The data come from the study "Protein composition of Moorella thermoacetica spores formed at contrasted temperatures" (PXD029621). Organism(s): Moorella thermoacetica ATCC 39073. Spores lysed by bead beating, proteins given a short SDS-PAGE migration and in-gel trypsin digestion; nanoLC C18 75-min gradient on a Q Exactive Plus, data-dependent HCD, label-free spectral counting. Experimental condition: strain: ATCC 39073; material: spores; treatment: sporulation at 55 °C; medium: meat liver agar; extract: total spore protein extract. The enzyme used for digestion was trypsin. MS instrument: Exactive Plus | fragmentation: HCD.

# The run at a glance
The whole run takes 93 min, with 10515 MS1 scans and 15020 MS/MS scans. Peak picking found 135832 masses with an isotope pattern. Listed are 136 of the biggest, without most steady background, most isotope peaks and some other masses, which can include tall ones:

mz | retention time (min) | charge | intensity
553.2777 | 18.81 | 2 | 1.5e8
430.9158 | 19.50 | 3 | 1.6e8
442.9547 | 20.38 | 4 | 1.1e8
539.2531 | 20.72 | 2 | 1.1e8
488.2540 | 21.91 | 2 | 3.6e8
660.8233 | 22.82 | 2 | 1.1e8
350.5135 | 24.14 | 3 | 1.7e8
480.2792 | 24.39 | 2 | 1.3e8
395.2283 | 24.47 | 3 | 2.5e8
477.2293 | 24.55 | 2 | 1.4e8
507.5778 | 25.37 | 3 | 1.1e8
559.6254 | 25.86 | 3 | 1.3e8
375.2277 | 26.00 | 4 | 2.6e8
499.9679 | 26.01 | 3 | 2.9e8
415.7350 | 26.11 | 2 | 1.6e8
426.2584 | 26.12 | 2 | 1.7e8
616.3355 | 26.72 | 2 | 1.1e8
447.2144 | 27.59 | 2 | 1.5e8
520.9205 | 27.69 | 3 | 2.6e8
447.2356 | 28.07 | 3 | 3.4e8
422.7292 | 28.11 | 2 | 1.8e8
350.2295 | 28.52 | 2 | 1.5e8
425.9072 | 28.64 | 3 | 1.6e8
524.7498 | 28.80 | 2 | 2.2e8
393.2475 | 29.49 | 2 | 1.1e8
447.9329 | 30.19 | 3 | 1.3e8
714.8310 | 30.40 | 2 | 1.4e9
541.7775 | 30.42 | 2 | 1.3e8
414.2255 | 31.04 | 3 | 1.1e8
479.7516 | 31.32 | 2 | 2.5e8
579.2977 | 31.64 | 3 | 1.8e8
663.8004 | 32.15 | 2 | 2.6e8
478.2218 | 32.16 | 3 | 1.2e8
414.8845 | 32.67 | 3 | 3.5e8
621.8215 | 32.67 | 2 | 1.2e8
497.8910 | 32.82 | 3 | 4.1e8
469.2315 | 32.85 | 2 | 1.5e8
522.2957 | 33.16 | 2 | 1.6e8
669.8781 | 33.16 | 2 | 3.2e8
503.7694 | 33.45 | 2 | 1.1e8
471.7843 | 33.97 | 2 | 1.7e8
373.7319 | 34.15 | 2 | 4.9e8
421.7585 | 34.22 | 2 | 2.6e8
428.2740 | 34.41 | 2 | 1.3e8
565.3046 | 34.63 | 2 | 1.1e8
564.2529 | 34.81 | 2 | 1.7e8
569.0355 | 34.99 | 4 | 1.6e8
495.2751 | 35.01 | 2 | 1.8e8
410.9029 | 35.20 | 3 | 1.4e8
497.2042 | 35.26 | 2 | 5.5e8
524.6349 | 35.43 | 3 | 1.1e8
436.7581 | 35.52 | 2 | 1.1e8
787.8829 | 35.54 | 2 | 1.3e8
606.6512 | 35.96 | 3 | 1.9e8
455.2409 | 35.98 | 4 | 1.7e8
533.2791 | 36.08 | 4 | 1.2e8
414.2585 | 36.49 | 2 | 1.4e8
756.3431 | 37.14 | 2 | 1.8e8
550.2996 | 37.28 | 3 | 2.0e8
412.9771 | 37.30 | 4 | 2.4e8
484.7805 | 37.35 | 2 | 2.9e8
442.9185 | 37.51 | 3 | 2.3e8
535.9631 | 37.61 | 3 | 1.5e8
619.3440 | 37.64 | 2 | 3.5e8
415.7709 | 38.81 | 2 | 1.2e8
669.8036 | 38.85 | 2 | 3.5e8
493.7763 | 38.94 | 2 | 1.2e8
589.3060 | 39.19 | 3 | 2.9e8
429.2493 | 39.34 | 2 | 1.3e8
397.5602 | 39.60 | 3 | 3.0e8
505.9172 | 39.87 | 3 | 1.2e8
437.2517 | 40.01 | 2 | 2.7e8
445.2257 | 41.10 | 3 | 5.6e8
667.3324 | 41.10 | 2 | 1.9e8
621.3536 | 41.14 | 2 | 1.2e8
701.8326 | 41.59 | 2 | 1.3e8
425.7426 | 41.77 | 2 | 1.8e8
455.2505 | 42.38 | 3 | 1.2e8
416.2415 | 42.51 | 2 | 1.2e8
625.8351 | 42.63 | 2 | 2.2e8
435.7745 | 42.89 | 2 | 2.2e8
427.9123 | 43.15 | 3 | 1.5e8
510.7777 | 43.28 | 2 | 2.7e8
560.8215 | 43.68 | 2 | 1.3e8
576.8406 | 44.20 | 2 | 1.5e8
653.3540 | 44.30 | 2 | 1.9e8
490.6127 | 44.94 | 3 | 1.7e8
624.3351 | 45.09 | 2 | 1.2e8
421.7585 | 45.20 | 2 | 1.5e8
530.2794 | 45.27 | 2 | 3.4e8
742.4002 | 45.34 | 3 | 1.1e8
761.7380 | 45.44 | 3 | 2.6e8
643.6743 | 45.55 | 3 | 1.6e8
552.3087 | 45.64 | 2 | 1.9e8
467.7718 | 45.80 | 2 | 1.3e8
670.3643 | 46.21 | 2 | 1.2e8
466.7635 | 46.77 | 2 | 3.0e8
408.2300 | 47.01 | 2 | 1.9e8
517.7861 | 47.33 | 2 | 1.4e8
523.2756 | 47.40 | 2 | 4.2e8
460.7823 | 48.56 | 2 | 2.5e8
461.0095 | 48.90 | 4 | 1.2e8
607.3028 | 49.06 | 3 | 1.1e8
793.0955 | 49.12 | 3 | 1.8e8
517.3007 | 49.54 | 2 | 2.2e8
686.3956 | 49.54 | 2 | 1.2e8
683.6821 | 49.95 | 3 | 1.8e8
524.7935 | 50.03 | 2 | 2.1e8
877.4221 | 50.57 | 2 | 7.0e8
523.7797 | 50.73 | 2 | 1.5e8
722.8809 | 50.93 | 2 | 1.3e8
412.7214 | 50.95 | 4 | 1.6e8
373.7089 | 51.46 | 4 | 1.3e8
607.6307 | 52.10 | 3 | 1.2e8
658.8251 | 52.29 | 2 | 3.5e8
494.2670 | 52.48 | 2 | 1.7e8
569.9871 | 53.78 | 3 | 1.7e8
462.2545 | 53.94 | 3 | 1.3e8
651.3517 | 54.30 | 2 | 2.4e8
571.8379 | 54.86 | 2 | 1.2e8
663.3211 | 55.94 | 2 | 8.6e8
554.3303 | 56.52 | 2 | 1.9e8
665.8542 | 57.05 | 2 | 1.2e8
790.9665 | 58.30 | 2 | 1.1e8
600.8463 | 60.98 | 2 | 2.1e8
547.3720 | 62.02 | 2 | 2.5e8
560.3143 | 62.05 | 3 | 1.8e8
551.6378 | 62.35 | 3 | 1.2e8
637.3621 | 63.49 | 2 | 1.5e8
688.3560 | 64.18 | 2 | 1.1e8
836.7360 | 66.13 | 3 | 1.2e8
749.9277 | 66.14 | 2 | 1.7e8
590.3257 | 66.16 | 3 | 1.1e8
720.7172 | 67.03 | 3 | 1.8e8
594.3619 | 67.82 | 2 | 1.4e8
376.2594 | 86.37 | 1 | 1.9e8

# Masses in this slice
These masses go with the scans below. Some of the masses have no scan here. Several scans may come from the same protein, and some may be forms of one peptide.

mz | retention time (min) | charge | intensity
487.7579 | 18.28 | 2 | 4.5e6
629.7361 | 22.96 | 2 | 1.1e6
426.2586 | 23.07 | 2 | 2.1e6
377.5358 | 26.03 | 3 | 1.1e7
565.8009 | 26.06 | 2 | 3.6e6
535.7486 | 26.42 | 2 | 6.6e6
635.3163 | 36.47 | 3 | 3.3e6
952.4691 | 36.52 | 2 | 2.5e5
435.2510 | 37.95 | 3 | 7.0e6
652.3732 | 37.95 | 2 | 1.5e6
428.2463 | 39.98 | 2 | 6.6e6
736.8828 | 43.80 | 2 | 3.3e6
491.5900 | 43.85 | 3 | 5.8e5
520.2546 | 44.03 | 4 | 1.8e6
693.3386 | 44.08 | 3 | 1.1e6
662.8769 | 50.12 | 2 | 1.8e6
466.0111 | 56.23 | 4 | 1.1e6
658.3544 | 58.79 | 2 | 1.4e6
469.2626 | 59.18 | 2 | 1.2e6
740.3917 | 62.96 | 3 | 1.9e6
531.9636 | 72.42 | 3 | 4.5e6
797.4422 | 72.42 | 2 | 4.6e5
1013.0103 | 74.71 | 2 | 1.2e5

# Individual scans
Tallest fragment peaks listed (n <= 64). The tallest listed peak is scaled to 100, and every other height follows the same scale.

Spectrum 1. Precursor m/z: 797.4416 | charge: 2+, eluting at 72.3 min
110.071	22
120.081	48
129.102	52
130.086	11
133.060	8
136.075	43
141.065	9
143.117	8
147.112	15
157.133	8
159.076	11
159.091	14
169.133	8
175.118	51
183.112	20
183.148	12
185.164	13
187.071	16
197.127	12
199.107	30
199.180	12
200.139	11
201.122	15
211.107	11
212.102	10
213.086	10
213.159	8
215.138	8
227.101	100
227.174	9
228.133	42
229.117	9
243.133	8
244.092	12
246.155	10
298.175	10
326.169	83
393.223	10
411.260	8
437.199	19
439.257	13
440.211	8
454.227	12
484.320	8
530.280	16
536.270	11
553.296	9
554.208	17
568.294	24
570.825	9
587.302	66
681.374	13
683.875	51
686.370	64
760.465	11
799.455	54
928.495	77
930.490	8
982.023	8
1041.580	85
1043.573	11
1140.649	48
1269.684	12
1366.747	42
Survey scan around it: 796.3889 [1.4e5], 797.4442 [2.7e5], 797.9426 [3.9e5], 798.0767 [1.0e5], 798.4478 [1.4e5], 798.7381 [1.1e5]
Marked peaks: 175.12 [y1 +R], 246.16 [y2 +A], 393.22 [y3 +F], 530.28 [y4 +H], 587.30 [y5 +G], 686.37 [y6 +V], 799.46 [y7 +I], 928.50 [y8 +E], 1041.58 [y9 +L], 1140.65 [y10 +V], 570.83 [y10(2+)], 1269.68 [y11 +E], 1366.75 [y12 +P], 683.88 [y12(2+)], 228.13 [b2 +LN], 454.23 [b4 +PE], 553.30 [b5 +V], 211.11 [b2-17], 437.20 [b4-17], 536.27 [b5-17], 200.14 [a2], 185.16 [int(VL-28)], 199.11 [int(PE-28)], 201.12 [int(EV-28)], 212.10 [int(NP)], 213.16 [int(VL)], 215.14 [int(LE-28)], 227.10 [int(PE)], 229.12 [int(EV)], 243.13 [int(LE)], 326.17 [int(PEV)], 440.21 [int(NPEV)], 568.29 [int(PEVLE)], 681.37 [int(PEVLEI)], 110.07 [imm(H)], 120.08 [imm(F)]
Peptide call: LNPEVLEIVGHFAR
Estimated confidence: 99%
Lower-ranked matches: none

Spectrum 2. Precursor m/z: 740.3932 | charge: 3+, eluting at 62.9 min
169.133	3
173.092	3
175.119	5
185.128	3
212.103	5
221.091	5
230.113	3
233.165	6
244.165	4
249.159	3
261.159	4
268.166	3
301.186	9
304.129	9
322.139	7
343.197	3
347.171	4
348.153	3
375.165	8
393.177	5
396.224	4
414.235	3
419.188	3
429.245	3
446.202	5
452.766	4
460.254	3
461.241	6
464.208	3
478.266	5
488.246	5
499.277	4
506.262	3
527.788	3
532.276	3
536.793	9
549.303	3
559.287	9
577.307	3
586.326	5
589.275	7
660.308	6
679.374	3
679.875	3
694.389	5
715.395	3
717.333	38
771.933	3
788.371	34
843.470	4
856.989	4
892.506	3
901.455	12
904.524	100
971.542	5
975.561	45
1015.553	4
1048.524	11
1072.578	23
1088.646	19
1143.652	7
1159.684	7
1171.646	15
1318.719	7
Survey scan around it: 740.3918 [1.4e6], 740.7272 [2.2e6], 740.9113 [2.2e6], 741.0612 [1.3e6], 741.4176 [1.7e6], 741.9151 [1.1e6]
Marked peaks: 244.17 [y2 +PK], 301.19 [y3 +G], 429.25 [y4 +Q], 589.28 [y5 +C(+57.02)], 660.31 [y6 +A], 717.33 [y7 +G], 788.37 [y8 +A], 901.46 [y9 +L], 1048.52 [y10 +F], 843.47 [b7], 1015.55 [b9 +TA], 1072.58 [b10 +G], 536.79 [b10(2+)], 1171.65 [b11 +V], 586.33 [b11(2+)], 1318.72 [b12 +F], 175.12 [b3-18(2+)], 679.37 [b6-17], 499.28 [b9-18(2+)], 527.79 [b10-18(2+)], 1143.65 [a11], 212.10 [int(TAG-18)], 230.11 [int(TAG)]
Peptide call: LRPVETFTAGVFLAGAC(+57.02)QGPK
Estimated confidence: 99%
Lower-ranked matches: none

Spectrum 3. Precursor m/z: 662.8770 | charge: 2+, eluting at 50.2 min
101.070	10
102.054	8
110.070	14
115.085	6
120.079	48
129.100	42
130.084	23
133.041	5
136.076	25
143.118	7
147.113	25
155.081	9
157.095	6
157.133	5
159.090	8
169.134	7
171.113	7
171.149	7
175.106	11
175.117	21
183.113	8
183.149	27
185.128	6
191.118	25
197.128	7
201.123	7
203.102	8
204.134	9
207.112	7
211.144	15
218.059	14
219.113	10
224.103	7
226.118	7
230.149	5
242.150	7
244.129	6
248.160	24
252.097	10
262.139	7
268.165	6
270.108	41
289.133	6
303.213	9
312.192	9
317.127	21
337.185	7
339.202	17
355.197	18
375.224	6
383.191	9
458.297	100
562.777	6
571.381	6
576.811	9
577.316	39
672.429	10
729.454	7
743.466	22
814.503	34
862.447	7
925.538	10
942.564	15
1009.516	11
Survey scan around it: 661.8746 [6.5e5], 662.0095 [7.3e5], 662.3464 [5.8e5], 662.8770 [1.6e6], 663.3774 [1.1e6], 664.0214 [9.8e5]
Marked peaks: 147.11 [y1 +K], 248.16 [y2 +T], 458.30 [y4 +PI], 571.38 [y5 +I], 672.43 [y6 +T], 743.47 [y7 +A], 814.50 [y8 +A], 942.56 [y9 +Q], 270.11 [b3 +DGP], 383.19 [b4 +L], 129.10 [y1-18], 130.08 [y1-17], 230.15 [y2-18], 925.54 [y9-17], 252.10 [b3-18], 355.20 [a4], 226.12 [int(AAT-18)], 244.13 [int(AAT)], 268.17 [int(GPL)], 312.19 [int(TIP)], 339.20 [int(PLQ)], 101.07 [imm(Q)]
Peptide call: DGPLQAATIPITK
Estimated confidence: 99%
Lower-ranked matches: none

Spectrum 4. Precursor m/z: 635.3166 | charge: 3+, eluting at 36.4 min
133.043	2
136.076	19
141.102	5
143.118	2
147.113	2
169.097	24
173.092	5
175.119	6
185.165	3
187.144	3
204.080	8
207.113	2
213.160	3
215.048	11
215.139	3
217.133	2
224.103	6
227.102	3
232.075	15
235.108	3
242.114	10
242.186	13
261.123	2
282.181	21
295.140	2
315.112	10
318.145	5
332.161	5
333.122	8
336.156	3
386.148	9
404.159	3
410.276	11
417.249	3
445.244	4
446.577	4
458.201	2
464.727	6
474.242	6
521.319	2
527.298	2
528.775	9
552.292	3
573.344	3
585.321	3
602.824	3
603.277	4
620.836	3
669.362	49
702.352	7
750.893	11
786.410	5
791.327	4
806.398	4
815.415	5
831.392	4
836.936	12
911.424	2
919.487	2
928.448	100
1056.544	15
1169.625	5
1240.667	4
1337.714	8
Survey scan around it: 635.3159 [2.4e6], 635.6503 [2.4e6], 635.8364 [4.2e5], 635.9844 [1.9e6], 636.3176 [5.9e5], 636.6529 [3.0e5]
Marked peaks: 175.12 [y1 +R], 474.24 [y5], 702.35 [y7 +VE], 831.39 [y8 +E], 928.45 [y9 +P], 464.73 [y9(2+)], 1056.54 [y10 +K], 528.78 [y10(2+)], 1169.63 [y11 +L], 585.32 [y11(2+)], 1240.67 [y12 +A], 620.84 [y12(2+)], 1337.71 [y13 +P], 669.36 [y13(2+)], 750.89 [y14(2+) +Y], 786.41 [y15(2+) +A], 836.94 [y16(2+) +T], 232.08 [b2 +AC(+57.02)], 333.12 [b3 +T], 404.16 [b4 +A], 911.42 [y9-17], 315.11 [b3-18], 386.15 [b4-18], 204.08 [a2], 141.10 [int(PA-28)], 169.10 [int(PA)], 173.09 [int(TA)], 207.11 [int(AY-28)], 227.10 [int(PE)], 235.11 [int(AY)], 242.19 [int(LK)], 261.12 [int(YP)], 282.18 [int(PAL)], 318.15 [int(TAY-18)], 332.16 [int(AYP)], 336.16 [int(TAY)], 410.28 [int(PALK)], 445.24 [int(YPAL)], 133.04 [imm(C(cam))], 136.08 [imm(Y)]
Peptide call: AC(+57.02)TAYPALKPEVENAGGR
Estimated confidence: 99%
Lower-ranked matches: none

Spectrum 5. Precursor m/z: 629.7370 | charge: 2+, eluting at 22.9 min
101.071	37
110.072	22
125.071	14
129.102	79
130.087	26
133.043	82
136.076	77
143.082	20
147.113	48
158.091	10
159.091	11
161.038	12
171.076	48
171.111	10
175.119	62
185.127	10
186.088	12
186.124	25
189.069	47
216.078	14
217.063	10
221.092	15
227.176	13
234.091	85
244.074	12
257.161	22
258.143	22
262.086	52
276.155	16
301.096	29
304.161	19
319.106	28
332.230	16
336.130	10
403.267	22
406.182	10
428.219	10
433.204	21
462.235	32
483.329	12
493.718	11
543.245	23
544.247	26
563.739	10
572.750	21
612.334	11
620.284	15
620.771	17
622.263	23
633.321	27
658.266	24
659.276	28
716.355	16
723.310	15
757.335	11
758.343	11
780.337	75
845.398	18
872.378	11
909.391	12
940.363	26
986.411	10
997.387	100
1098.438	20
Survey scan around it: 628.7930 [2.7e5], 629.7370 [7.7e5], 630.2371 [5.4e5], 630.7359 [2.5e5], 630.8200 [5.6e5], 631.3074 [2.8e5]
Marked peaks: 147.11 [y1 +K], 276.16 [y2 +E], 462.24 [y3 +W], 622.26 [y4 +C(+57.02)], 723.31 [y5 +T], 780.34 [y6 +G], 940.36 [y7 +C(+57.02)], 997.39 [y8 +G], 1098.44 [y9 +T], 262.09 [b2 +C(+57.02)T], 319.11 [b3 +G], 129.10 [y1-18], 130.09 [y1-17], 258.14 [y2-18], 244.07 [b2-18], 301.10 [b3-18], 133.04 [a1], 234.09 [a2], 159.09 [imm(W)]
Peptide call: C(+57.02)TGC(+57.02)GTC(+57.02)WEK
Estimated confidence: 99%
Lower-ranked matches: none

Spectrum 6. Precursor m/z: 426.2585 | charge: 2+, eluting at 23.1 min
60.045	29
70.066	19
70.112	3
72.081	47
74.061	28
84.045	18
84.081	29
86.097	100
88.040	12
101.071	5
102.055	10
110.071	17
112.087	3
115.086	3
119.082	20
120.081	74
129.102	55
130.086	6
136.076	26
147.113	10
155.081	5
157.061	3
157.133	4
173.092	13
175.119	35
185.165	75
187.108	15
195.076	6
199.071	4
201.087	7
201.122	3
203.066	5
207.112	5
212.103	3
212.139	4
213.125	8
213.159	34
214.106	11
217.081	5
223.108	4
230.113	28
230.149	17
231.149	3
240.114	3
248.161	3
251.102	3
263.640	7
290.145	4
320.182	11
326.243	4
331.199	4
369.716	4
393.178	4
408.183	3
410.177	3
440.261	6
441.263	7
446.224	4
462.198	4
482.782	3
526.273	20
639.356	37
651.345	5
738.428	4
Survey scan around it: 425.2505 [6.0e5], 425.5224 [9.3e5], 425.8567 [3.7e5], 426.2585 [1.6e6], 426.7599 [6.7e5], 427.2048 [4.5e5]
Marked peaks: 175.12 [y1 +R], 290.15 [y2 +D], 526.27 [y4 +VH], 263.64 [y4(2+)], 639.36 [y5 +L], 320.18 [y5(2+)], 738.43 [y6 +V], 369.72 [y6(2+)], 213.16 [b2 +LV], 326.24 [b3 +L], 410.18 [y3-17], 185.17 [a2], 72.08 [imm(V)], 86.10 [imm(L/I)], 88.04 [imm(D)], 110.07 [imm(H)], 112.09 [imm(R-17)]
Peptide call: LVLVHDR
Estimated confidence: 99%
Lower-ranked matches: none

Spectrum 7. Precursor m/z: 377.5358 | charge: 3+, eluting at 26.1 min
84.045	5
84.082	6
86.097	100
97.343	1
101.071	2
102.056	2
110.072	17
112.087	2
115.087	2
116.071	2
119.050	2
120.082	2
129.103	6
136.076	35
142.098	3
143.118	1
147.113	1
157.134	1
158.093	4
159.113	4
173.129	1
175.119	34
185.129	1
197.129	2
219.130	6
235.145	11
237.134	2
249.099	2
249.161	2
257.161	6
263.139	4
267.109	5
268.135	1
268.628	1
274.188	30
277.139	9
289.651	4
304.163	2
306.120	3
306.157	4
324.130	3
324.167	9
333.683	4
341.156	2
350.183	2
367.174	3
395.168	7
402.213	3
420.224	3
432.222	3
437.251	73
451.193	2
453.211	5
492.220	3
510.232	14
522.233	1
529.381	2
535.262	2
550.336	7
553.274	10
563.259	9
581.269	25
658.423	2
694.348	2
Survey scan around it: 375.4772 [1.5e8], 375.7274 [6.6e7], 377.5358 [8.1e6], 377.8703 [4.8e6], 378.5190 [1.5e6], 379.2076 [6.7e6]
Marked peaks: 175.12 [y1 +R], 274.19 [y2 +V], 437.25 [y3 +Y], 219.13 [y3(2+)], 550.34 [y4 +I], 324.17 [b3 +SVH], 453.21 [b4 +E], 510.23 [b5 +G], 581.27 [b6 +A], 694.35 [b7 +I], 158.09 [y1-17], 257.16 [y2-17], 420.22 [y3-17], 306.16 [b3-18], 492.22 [b5-18], 563.26 [b6-18], 159.11 [a2], 553.27 [a6], 157.13 [int(AI-28)], 185.13 [int(AI)], 235.15 [int(YV-28)], 237.13 [int(VH)], 249.10 [int(HE-18)], 263.14 [int(YV)], 267.11 [int(HE)], 306.12 [int(HEG-18)], 324.13 [int(HEG)], 395.17 [int(HEGA)], 84.05 [imm(E-18)], 86.10 [imm(L/I)], 102.06 [imm(E)], 110.07 [imm(H)], 112.09 [imm(R-17)], 136.08 [imm(Y)]
Peptide call: SVHEGAIYVR
Estimated confidence: 99%
Lower-ranked matches: none

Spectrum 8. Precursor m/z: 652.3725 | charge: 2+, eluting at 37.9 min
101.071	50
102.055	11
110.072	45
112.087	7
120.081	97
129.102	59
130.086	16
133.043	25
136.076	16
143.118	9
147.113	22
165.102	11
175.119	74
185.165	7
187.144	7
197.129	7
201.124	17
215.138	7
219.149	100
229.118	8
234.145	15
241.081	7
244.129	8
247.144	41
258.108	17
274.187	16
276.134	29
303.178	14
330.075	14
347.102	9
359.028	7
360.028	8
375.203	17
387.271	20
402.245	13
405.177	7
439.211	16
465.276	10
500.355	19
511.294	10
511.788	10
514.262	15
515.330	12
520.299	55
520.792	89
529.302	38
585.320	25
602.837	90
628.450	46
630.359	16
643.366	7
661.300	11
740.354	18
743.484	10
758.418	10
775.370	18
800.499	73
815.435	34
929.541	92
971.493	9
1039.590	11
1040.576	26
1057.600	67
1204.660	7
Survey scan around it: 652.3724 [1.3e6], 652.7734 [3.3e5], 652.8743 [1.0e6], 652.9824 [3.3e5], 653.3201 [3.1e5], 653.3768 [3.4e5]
Marked peaks: 175.12 [y1 +R], 274.19 [y2 +V], 387.27 [y3 +I], 500.36 [y4 +L], 628.45 [y5 +K], 743.48 [y6 +D], 800.50 [y7 +G], 929.54 [y8 +E], 465.28 [y8(2+)], 1057.60 [y9 +Q], 529.30 [y9(2+)], 1204.66 [y10 +F], 602.84 [y10(2+)], 247.14 [b2 +VF], 375.20 [b3 +Q], 1039.59 [y9-18], 1040.58 [y9-17], 520.30 [y9-18(2+)], 520.79 [y9-17(2+)], 219.15 [a2], 643.37 [parent-18(2+)], 244.13 [int(DK)], 258.11 [int(QE)], 276.13 [int(FQ)], 405.18 [int(FQE)], 101.07 [imm(Q)], 102.06 [imm(E)], 112.09 [imm(R-17)], 120.08 [imm(F)]
Peptide call: VFQEGDKLIVR
Estimated confidence: 99%
Lower-ranked matches: none

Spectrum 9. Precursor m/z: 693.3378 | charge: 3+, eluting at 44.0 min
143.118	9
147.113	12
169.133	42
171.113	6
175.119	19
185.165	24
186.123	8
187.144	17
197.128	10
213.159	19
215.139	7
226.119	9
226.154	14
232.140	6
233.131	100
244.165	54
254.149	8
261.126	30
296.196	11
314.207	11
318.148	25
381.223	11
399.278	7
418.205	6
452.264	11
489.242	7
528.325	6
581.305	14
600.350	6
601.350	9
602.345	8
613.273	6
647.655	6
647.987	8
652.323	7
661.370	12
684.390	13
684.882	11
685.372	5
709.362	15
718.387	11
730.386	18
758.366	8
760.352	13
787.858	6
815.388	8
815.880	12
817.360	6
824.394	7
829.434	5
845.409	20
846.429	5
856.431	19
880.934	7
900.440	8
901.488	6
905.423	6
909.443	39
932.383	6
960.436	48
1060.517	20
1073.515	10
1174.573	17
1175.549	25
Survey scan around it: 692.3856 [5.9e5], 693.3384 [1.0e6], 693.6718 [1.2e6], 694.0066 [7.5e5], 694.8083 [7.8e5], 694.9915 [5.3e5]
Marked peaks: 147.11 [y1 +K], 244.17 [y2 +P], 381.22 [y3 +H], 452.26 [y4 +A], 581.31 [y5 +E], 709.36 [y6 +Q], 856.43 [y7 +F], 1060.52 [y9 +GF], 1175.55 [y10 +D], 652.32 [y11(2+) +K], 824.39 [y14(2+) +QTD], 880.93 [y15(2+) +L], 909.44 [y16(2+) +G], 261.13 [b2 +M(+15.99)I], 318.15 [b3 +G], 226.15 [y2-18], 815.39 [y14-18(2+)], 815.88 [y14-17(2+)], 900.44 [y16-18(2+)], 197.13 [b2-64], 254.15 [b3-64], 233.13 [a2], 143.12 [int(IG-28)], 171.11 [int(IG)]
Peptide call: M(+15.99)IGLQTDKDGFFQEAHPK
Estimated confidence: 99%
Lower-ranked matches: none

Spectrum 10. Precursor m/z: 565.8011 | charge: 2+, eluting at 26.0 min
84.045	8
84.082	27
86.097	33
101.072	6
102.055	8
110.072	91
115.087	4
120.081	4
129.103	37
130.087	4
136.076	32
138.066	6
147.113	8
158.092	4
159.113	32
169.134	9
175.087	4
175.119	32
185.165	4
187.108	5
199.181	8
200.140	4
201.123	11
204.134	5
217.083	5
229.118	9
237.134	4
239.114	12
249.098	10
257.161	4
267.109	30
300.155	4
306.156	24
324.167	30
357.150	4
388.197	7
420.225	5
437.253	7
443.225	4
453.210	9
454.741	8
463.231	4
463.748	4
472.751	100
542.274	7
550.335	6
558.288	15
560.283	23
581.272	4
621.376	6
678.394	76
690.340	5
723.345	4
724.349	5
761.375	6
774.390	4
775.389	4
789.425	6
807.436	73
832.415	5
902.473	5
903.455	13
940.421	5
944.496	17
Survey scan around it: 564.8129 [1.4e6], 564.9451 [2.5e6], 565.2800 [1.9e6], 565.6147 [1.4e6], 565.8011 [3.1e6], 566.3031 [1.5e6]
The same neutral mass as scan 7, in a different charge state and at about the same time. Recurring here: scan 7's b3, b4, b6, y1, y3 and y4.
Marked peaks: 175.12 [y1 +R], 437.25 [y3 +YV], 550.34 [y4 +I], 621.38 [y5 +A], 678.39 [y6 +G], 807.44 [y7 +E], 944.50 [y8 +H], 472.75 [y8(2+)], 187.11 [b2 +SV], 324.17 [b3 +H], 453.21 [b4 +E], 581.27 [b6 +GA], 158.09 [y1-17], 257.16 [y2-17], 420.23 [y3-17], 789.43 [y7-18], 463.75 [y8-18(2+)], 306.16 [b3-18], 159.11 [a2], 237.13 [int(VH)], 239.11 [int(HE-28)], 249.10 [int(HE-18)], 267.11 [int(HE)], 84.05 [imm(E-18)], 86.10 [imm(L/I)], 102.06 [imm(E)], 110.07 [imm(H)], 136.08 [imm(Y)]
Peptide call: SVHEGAIYVR
Estimated confidence: 99%
Lower-ranked matches: none

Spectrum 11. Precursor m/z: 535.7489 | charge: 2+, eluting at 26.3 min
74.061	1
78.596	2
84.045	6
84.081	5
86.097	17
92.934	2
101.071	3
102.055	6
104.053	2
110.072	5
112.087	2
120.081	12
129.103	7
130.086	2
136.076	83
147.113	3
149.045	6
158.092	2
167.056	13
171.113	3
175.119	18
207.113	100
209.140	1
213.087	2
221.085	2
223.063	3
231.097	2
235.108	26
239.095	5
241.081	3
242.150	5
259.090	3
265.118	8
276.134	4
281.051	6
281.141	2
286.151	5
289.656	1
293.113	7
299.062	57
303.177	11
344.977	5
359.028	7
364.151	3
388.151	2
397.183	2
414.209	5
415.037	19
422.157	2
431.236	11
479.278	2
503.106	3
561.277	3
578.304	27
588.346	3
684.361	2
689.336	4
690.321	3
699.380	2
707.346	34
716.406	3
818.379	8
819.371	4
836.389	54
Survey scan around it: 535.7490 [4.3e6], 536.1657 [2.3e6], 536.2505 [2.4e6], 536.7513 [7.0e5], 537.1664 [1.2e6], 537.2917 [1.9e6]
Marked peaks: 175.12 [y1 +R], 303.18 [y2 +Q], 431.24 [y3 +Q], 578.30 [y4 +F], 289.66 [y4(2+)], 707.35 [y5 +E], 836.39 [y6 +E], 235.11 [b2 +AY], 364.15 [b3 +E], 158.09 [y1-17], 286.15 [y2-17], 414.21 [y3-17], 561.28 [y4-17], 281.14 [y4-17(2+)], 689.34 [y5-18], 690.32 [y5-17], 818.38 [y6-18], 819.37 [y6-17], 207.11 [a2], 231.10 [int(EE-28)], 241.08 [int(EE-18)], 259.09 [int(EE)], 265.12 [int(YE-28)], 276.13 [int(FQ)], 293.11 [int(YE)], 422.16 [int(YEE)], 84.05 [imm(E-18)], 101.07 [imm(Q)], 102.06 [imm(E)], 112.09 [imm(R-17)], 120.08 [imm(F)], 136.08 [imm(Y)]
Peptide call: AYEEFQQR
Estimated confidence: 99%
Lower-ranked matches: none

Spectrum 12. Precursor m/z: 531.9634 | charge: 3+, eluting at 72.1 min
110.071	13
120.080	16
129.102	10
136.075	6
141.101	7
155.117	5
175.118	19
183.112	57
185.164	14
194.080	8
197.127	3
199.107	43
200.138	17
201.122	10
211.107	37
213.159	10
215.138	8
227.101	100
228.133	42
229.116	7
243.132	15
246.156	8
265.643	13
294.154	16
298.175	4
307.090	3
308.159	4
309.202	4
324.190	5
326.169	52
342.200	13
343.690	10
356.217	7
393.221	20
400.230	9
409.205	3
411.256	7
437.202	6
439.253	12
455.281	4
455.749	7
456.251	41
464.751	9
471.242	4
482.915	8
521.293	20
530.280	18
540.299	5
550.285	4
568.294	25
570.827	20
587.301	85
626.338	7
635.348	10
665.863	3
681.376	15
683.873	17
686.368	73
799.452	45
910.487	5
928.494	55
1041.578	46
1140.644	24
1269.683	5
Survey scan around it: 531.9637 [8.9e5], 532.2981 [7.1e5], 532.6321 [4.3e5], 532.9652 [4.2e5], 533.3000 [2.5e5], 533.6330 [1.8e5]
The same neutral mass as scan 1, in a different charge state and at about the same time. Recurring here: scan 1's y6, y7, y8, y9, y10, y10(2+), y11 and y12(2+).
Marked peaks: 175.12 [y1 +R], 246.16 [y2 +A], 393.22 [y3 +F], 530.28 [y4 +H], 265.64 [y4(2+)], 587.30 [y5 +G], 294.15 [y5(2+)], 686.37 [y6 +V], 343.69 [y6(2+)], 799.45 [y7 +I], 400.23 [y7(2+)], 928.49 [y8 +E], 464.75 [y8(2+)], 1041.58 [y9 +L], 521.29 [y9(2+)], 1140.64 [y10 +V], 570.83 [y10(2+)], 1269.68 [y11 +E], 635.35 [y11(2+)], 683.87 [y12(2+) +P], 456.25 [y12(3+)], 228.13 [b2 +LN], 910.49 [y8-18], 455.75 [y8-18(2+)], 626.34 [y11-18(2+)], 211.11 [b2-17], 308.16 [b3-17], 437.20 [b4-17], 665.86 [b12-18(2+)], 200.14 [a2], 185.16 [int(VL-28)], 199.11 [int(PE-28)], 201.12 [int(EV-28)], 213.16 [int(VL)], 215.14 [int(LE-28)], 227.10 [int(PE)], 229.12 [int(EV)], 243.13 [int(LE)], 324.19 [int(EVL-18)], 326.17 [int(PEV)], 342.20 [int(EVL)], 356.22 [int(LEI)], 439.25 [int(PEVL)], 455.28 [int(VLEI)], 471.24 [int(EVLE)], 568.29 [int(PEVLE)], 681.38 [int(PEVLEI)], 110.07 [imm(H)], 120.08 [imm(F)]
Peptide call: LNPEVLEIVGHFAR
Estimated confidence: 99%
Lower-ranked matches: none

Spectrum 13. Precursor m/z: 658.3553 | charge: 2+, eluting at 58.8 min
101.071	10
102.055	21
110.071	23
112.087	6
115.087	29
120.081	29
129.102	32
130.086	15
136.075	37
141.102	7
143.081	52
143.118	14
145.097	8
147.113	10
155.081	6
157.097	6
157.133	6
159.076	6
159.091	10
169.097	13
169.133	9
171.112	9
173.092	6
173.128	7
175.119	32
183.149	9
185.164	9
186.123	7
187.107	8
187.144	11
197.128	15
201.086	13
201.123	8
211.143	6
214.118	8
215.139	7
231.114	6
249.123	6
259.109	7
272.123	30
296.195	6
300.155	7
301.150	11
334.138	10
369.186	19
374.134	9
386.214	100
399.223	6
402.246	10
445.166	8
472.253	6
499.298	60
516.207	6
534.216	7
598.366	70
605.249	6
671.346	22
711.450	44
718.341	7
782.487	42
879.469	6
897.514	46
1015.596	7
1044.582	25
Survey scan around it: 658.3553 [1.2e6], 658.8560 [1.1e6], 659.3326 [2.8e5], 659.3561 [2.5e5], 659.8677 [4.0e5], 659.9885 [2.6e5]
Marked peaks: 175.12 [y1 +R], 386.21 [y4 +PGG], 499.30 [y5 +I], 598.37 [y6 +V], 711.45 [y7 +L], 782.49 [y8 +A], 897.51 [y9 +D], 1044.58 [y10 +F], 143.08 [b2 +AA], 272.12 [b3 +E], 534.22 [b5 +FD], 718.34 [b7 +AL], 369.19 [y4-17], 516.21 [b5-18], 115.09 [a2], 155.08 [int(PG)], 173.09 [int(AE-28)], 183.15 [int(IP-28)], 201.09 [int(AE)], 211.14 [int(IP)], 300.16 [int(DAL)], 334.14 [int(FDA)], 399.22 [int(DALV)], 102.06 [imm(E)], 112.09 [imm(R-17)], 120.08 [imm(F)]
Peptide call: AAEFDALVIPGGR
Estimated confidence: 99%
Lower-ranked matches: none

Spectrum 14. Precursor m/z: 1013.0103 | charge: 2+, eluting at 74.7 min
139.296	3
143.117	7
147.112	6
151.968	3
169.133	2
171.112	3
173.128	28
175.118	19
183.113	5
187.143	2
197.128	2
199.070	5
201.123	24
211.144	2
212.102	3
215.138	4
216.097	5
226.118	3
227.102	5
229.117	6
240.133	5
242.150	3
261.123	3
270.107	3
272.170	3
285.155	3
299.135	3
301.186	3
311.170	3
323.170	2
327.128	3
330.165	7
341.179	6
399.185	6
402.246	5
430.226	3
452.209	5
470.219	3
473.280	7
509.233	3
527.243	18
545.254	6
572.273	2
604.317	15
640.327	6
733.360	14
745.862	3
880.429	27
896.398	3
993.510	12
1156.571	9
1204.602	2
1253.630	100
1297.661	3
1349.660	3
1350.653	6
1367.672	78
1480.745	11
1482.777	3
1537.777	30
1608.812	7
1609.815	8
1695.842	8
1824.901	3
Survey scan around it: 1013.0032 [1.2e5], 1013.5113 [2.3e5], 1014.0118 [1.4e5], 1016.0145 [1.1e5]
Marked peaks: 175.12 [y1 +R], 402.25 [y3 +NI], 473.28 [y4 +A], 604.32 [y5 +M], 733.36 [y6 +E], 880.43 [y7 +F], 993.51 [y8 +L], 1156.57 [y9 +Y], 1253.63 [y10 +P], 1367.67 [y11 +N], 1480.75 [y12 +I], 1537.78 [y13 +G], 1608.81 [y14 +A], 1695.84 [y15 +S], 1824.90 [y16 +E], 201.12 [b2 +TV], 330.17 [b3 +E], 545.25 [b6 +SAG], 1349.66 [y11-18], 1350.65 [y11-17], 183.11 [b2-18], 399.19 [b4-18], 470.22 [b5-18], 527.24 [b6-18], 640.33 [b7-18], 173.13 [a2], 143.12 [int(GI-28)], 171.11 [int(GI)], 212.10 [int(NP)], 216.10 [int(SAG)], 229.12 [int(VE)], 242.15 [int(AGI)], 261.12 [int(PY)], 285.16 [int(GIN)], 1609.82 [y14+i]
Peptide call: TVESAGINPYLFEMANIR
Estimated confidence: 99%
Lower-ranked matches: none

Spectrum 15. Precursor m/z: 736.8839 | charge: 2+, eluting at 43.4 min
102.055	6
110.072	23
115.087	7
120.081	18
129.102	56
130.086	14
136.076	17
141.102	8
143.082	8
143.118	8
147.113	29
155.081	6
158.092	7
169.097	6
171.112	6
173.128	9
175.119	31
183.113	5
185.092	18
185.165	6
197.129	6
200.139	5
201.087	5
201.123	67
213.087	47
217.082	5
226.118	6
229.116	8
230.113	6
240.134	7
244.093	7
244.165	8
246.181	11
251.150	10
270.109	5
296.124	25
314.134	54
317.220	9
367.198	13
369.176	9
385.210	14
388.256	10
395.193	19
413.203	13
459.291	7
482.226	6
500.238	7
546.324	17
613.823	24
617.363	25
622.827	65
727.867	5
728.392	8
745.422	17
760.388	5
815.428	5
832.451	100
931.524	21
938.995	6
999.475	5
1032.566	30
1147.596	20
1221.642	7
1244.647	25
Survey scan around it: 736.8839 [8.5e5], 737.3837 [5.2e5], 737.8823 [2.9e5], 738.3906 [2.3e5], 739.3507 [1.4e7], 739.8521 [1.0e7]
Marked peaks: 147.11 [y1 +K], 246.18 [y2 +V], 317.22 [y3 +A], 388.26 [y4 +A], 459.29 [y5 +A], 546.32 [y6 +S], 617.36 [y7 +A], 745.42 [y8 +Q], 832.45 [y9 +S], 931.52 [y10 +V], 1032.57 [y11 +T], 1147.60 [y12 +D], 1244.65 [y13 +P], 622.83 [y13(2+)], 229.12 [b2 +DI], 129.10 [y1-18], 130.09 [y1-17], 728.39 [y8-17], 815.43 [y9-17], 613.82 [y13-18(2+)], 201.12 [a2], 115.09 [int(AA-28)], 143.08 [int(AA)], 143.12 [int(AV-28)], 171.11 [int(AV)], 185.09 [int(PD-28)], 213.09 [int(PD)], 217.08 [int(DT)], 230.11 [int(ASA)], 296.12 [int(PDT-18)], 314.13 [int(PDT)], 413.20 [int(PDTV)], 500.24 [int(PDTVS)]
Peptide call: DIPDTVSQASAAAVK
Estimated confidence: 99%
Lower-ranked matches: none

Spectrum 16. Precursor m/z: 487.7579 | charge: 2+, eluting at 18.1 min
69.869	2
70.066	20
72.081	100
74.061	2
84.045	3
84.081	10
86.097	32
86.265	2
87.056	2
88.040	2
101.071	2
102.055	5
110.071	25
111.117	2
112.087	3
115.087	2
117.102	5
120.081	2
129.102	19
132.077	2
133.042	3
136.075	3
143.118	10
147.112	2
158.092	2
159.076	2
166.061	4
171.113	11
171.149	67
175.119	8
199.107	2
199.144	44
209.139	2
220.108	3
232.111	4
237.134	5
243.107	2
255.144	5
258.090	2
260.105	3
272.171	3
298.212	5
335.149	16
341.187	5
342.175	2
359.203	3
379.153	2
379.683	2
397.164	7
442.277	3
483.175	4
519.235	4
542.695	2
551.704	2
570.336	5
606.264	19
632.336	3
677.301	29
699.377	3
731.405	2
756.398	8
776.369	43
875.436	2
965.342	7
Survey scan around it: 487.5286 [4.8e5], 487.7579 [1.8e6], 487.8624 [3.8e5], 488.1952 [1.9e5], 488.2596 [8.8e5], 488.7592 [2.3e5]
Marked peaks: 175.12 [y1 +R], 272.17 [y2 +P], 359.20 [y3 +S], 519.24 [y4 +C(+57.02)], 606.26 [y5 +S], 677.30 [y6 +A], 776.37 [y7 +V], 875.44 [y8 +V], 199.14 [b2 +VV], 298.21 [b3 +V], 158.09 [y1-17], 255.14 [y2-17], 342.18 [y3-17], 379.68 [y7-18(2+)], 171.15 [a2], 143.12 [int(VA-28)], 159.08 [int(AS)], 171.11 [int(VA)], 70.07 [imm(P)], 72.08 [imm(V)], 112.09 [imm(R-17)], 133.04 [imm(C(cam))]
Peptide call: VVVASC(+57.02)SPR
Estimated confidence: 99%
Lower-ranked matches: none

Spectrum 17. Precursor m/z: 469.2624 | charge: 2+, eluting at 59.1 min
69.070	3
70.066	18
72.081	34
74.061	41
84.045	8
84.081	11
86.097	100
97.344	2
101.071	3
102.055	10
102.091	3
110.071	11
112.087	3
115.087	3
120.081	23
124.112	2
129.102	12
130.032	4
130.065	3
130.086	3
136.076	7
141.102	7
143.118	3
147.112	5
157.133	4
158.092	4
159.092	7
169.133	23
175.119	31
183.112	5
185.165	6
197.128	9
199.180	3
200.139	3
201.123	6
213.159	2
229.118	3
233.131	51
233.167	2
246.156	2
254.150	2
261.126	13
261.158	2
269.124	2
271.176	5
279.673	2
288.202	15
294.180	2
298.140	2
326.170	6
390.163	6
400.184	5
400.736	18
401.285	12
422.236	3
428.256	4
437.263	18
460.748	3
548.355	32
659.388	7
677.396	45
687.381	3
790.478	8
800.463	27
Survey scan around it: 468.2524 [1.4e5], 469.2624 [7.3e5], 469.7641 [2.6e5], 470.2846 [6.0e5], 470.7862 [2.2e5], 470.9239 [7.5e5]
Marked peaks: 175.12 [y1 +R], 288.20 [y2 +L], 401.29 [y3 +L], 548.36 [y4 +F], 677.40 [y5 +E], 790.48 [y6 +L], 261.13 [b2 +M(+15.99)L], 158.09 [y1-17], 271.18 [y2-17], 659.39 [y5-18], 197.13 [b2-64], 326.17 [b3-64], 233.13 [a2], 437.26 [parent-64(2+)], 460.75 [parent-17(2+)], 261.16 [int(FL)], 84.05 [imm(E-18)], 86.10 [imm(L/I)], 102.06 [imm(E)], 112.09 [imm(R-17)], 120.08 [imm(F)]
Peptide call: M(+15.99)LEFLLR
Estimated confidence: 99%
Lower-ranked matches: none

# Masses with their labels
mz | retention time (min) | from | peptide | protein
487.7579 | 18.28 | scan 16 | VVVASC(+57.02)SPR | Heterodisulfide reductase subunit (Q2RKB0)
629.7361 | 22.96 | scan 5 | C(+57.02)TGC(+57.02)GTC(+57.02)WEK | Heterodisulfide reductase subunit (Q2RKB0)
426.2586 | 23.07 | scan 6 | LVLVHDR | minE
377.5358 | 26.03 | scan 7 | SVHEGAIYVR | Heterodisulfide reductase subunit (Q2RKB0)
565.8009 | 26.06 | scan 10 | SVHEGAIYVR | Heterodisulfide reductase subunit (Q2RKB0)
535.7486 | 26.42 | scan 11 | AYEEFQQR | Heterodisulfide reductase subunit (Q2RKB0)
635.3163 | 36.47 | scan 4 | AC(+57.02)TAYPALKPEVENAGGR | Peptidase C56, PfpI (Q2RGQ9)
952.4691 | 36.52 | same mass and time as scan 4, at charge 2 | AC(+57.02)TAYPALKPEVENAGGR | Peptidase C56, PfpI (Q2RGQ9)
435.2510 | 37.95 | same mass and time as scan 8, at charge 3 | VFQEGDKLIVR | Heterodisulfide reductase subunit (Q2RKB0)
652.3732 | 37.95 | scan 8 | VFQEGDKLIVR | Heterodisulfide reductase subunit (Q2RKB0)
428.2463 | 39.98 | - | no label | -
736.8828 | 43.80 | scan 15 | DIPDTVSQASAAAVK | Heterodisulfide reductase subunit (Q2RKB0)
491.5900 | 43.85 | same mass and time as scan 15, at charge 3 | DIPDTVSQASAAAVK | Heterodisulfide reductase subunit (Q2RKB0)
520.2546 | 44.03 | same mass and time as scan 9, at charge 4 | M(+15.99)IGLQTDKDGFFQEAHPK | Heterodisulfide reductase subunit (Q2RKB0)
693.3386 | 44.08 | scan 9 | M(+15.99)IGLQTDKDGFFQEAHPK | Heterodisulfide reductase subunit (Q2RKB0)
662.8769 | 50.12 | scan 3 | DGPLQAATIPITK | Heterodisulfide reductase subunit (Q2RKB0)
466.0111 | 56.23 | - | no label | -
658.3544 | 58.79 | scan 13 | AAEFDALVIPGGR | Peptidase C56, PfpI (Q2RGQ9)
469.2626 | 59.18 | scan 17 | M(+15.99)LEFLLR | minE
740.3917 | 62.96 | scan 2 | LRPVETFTAGVFLAGAC(+57.02)QGPK | Heterodisulfide reductase subunit (Q2RKB0)
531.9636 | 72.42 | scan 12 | LNPEVLEIVGHFAR | Peptidase C56, PfpI (Q2RGQ9)
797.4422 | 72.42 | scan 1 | LNPEVLEIVGHFAR | Peptidase C56, PfpI (Q2RGQ9)
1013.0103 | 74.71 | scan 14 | TVESAGINPYLFEMANIR | Heterodisulfide reductase subunit (Q2RKB0)

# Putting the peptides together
- Scans 1, 4, 12 and 13: 3 peptides of Peptidase C56, PfpI (Moth_2087, Q2RGQ9). These scans cover residues 78-90, 97-110 and 135-152 of its 193 residues.
- Scans 2, 3, 5, 7, 8, 9, 10, 11, 14, 15 and 16: 10 peptides of Heterodisulfide reductase subunit (Moth_0811, Q2RKB0). These scans cover residues 64-72, 81-98, 130-142, 244-253, 440-457, 463-473 and 508-561 of its 660 residues.
- Scans 6 and 17: 2 peptides of Cell division topological specificity factor (minE, Q2RL16). These scans cover residues 1-7 and 26-32 of its 98 residues.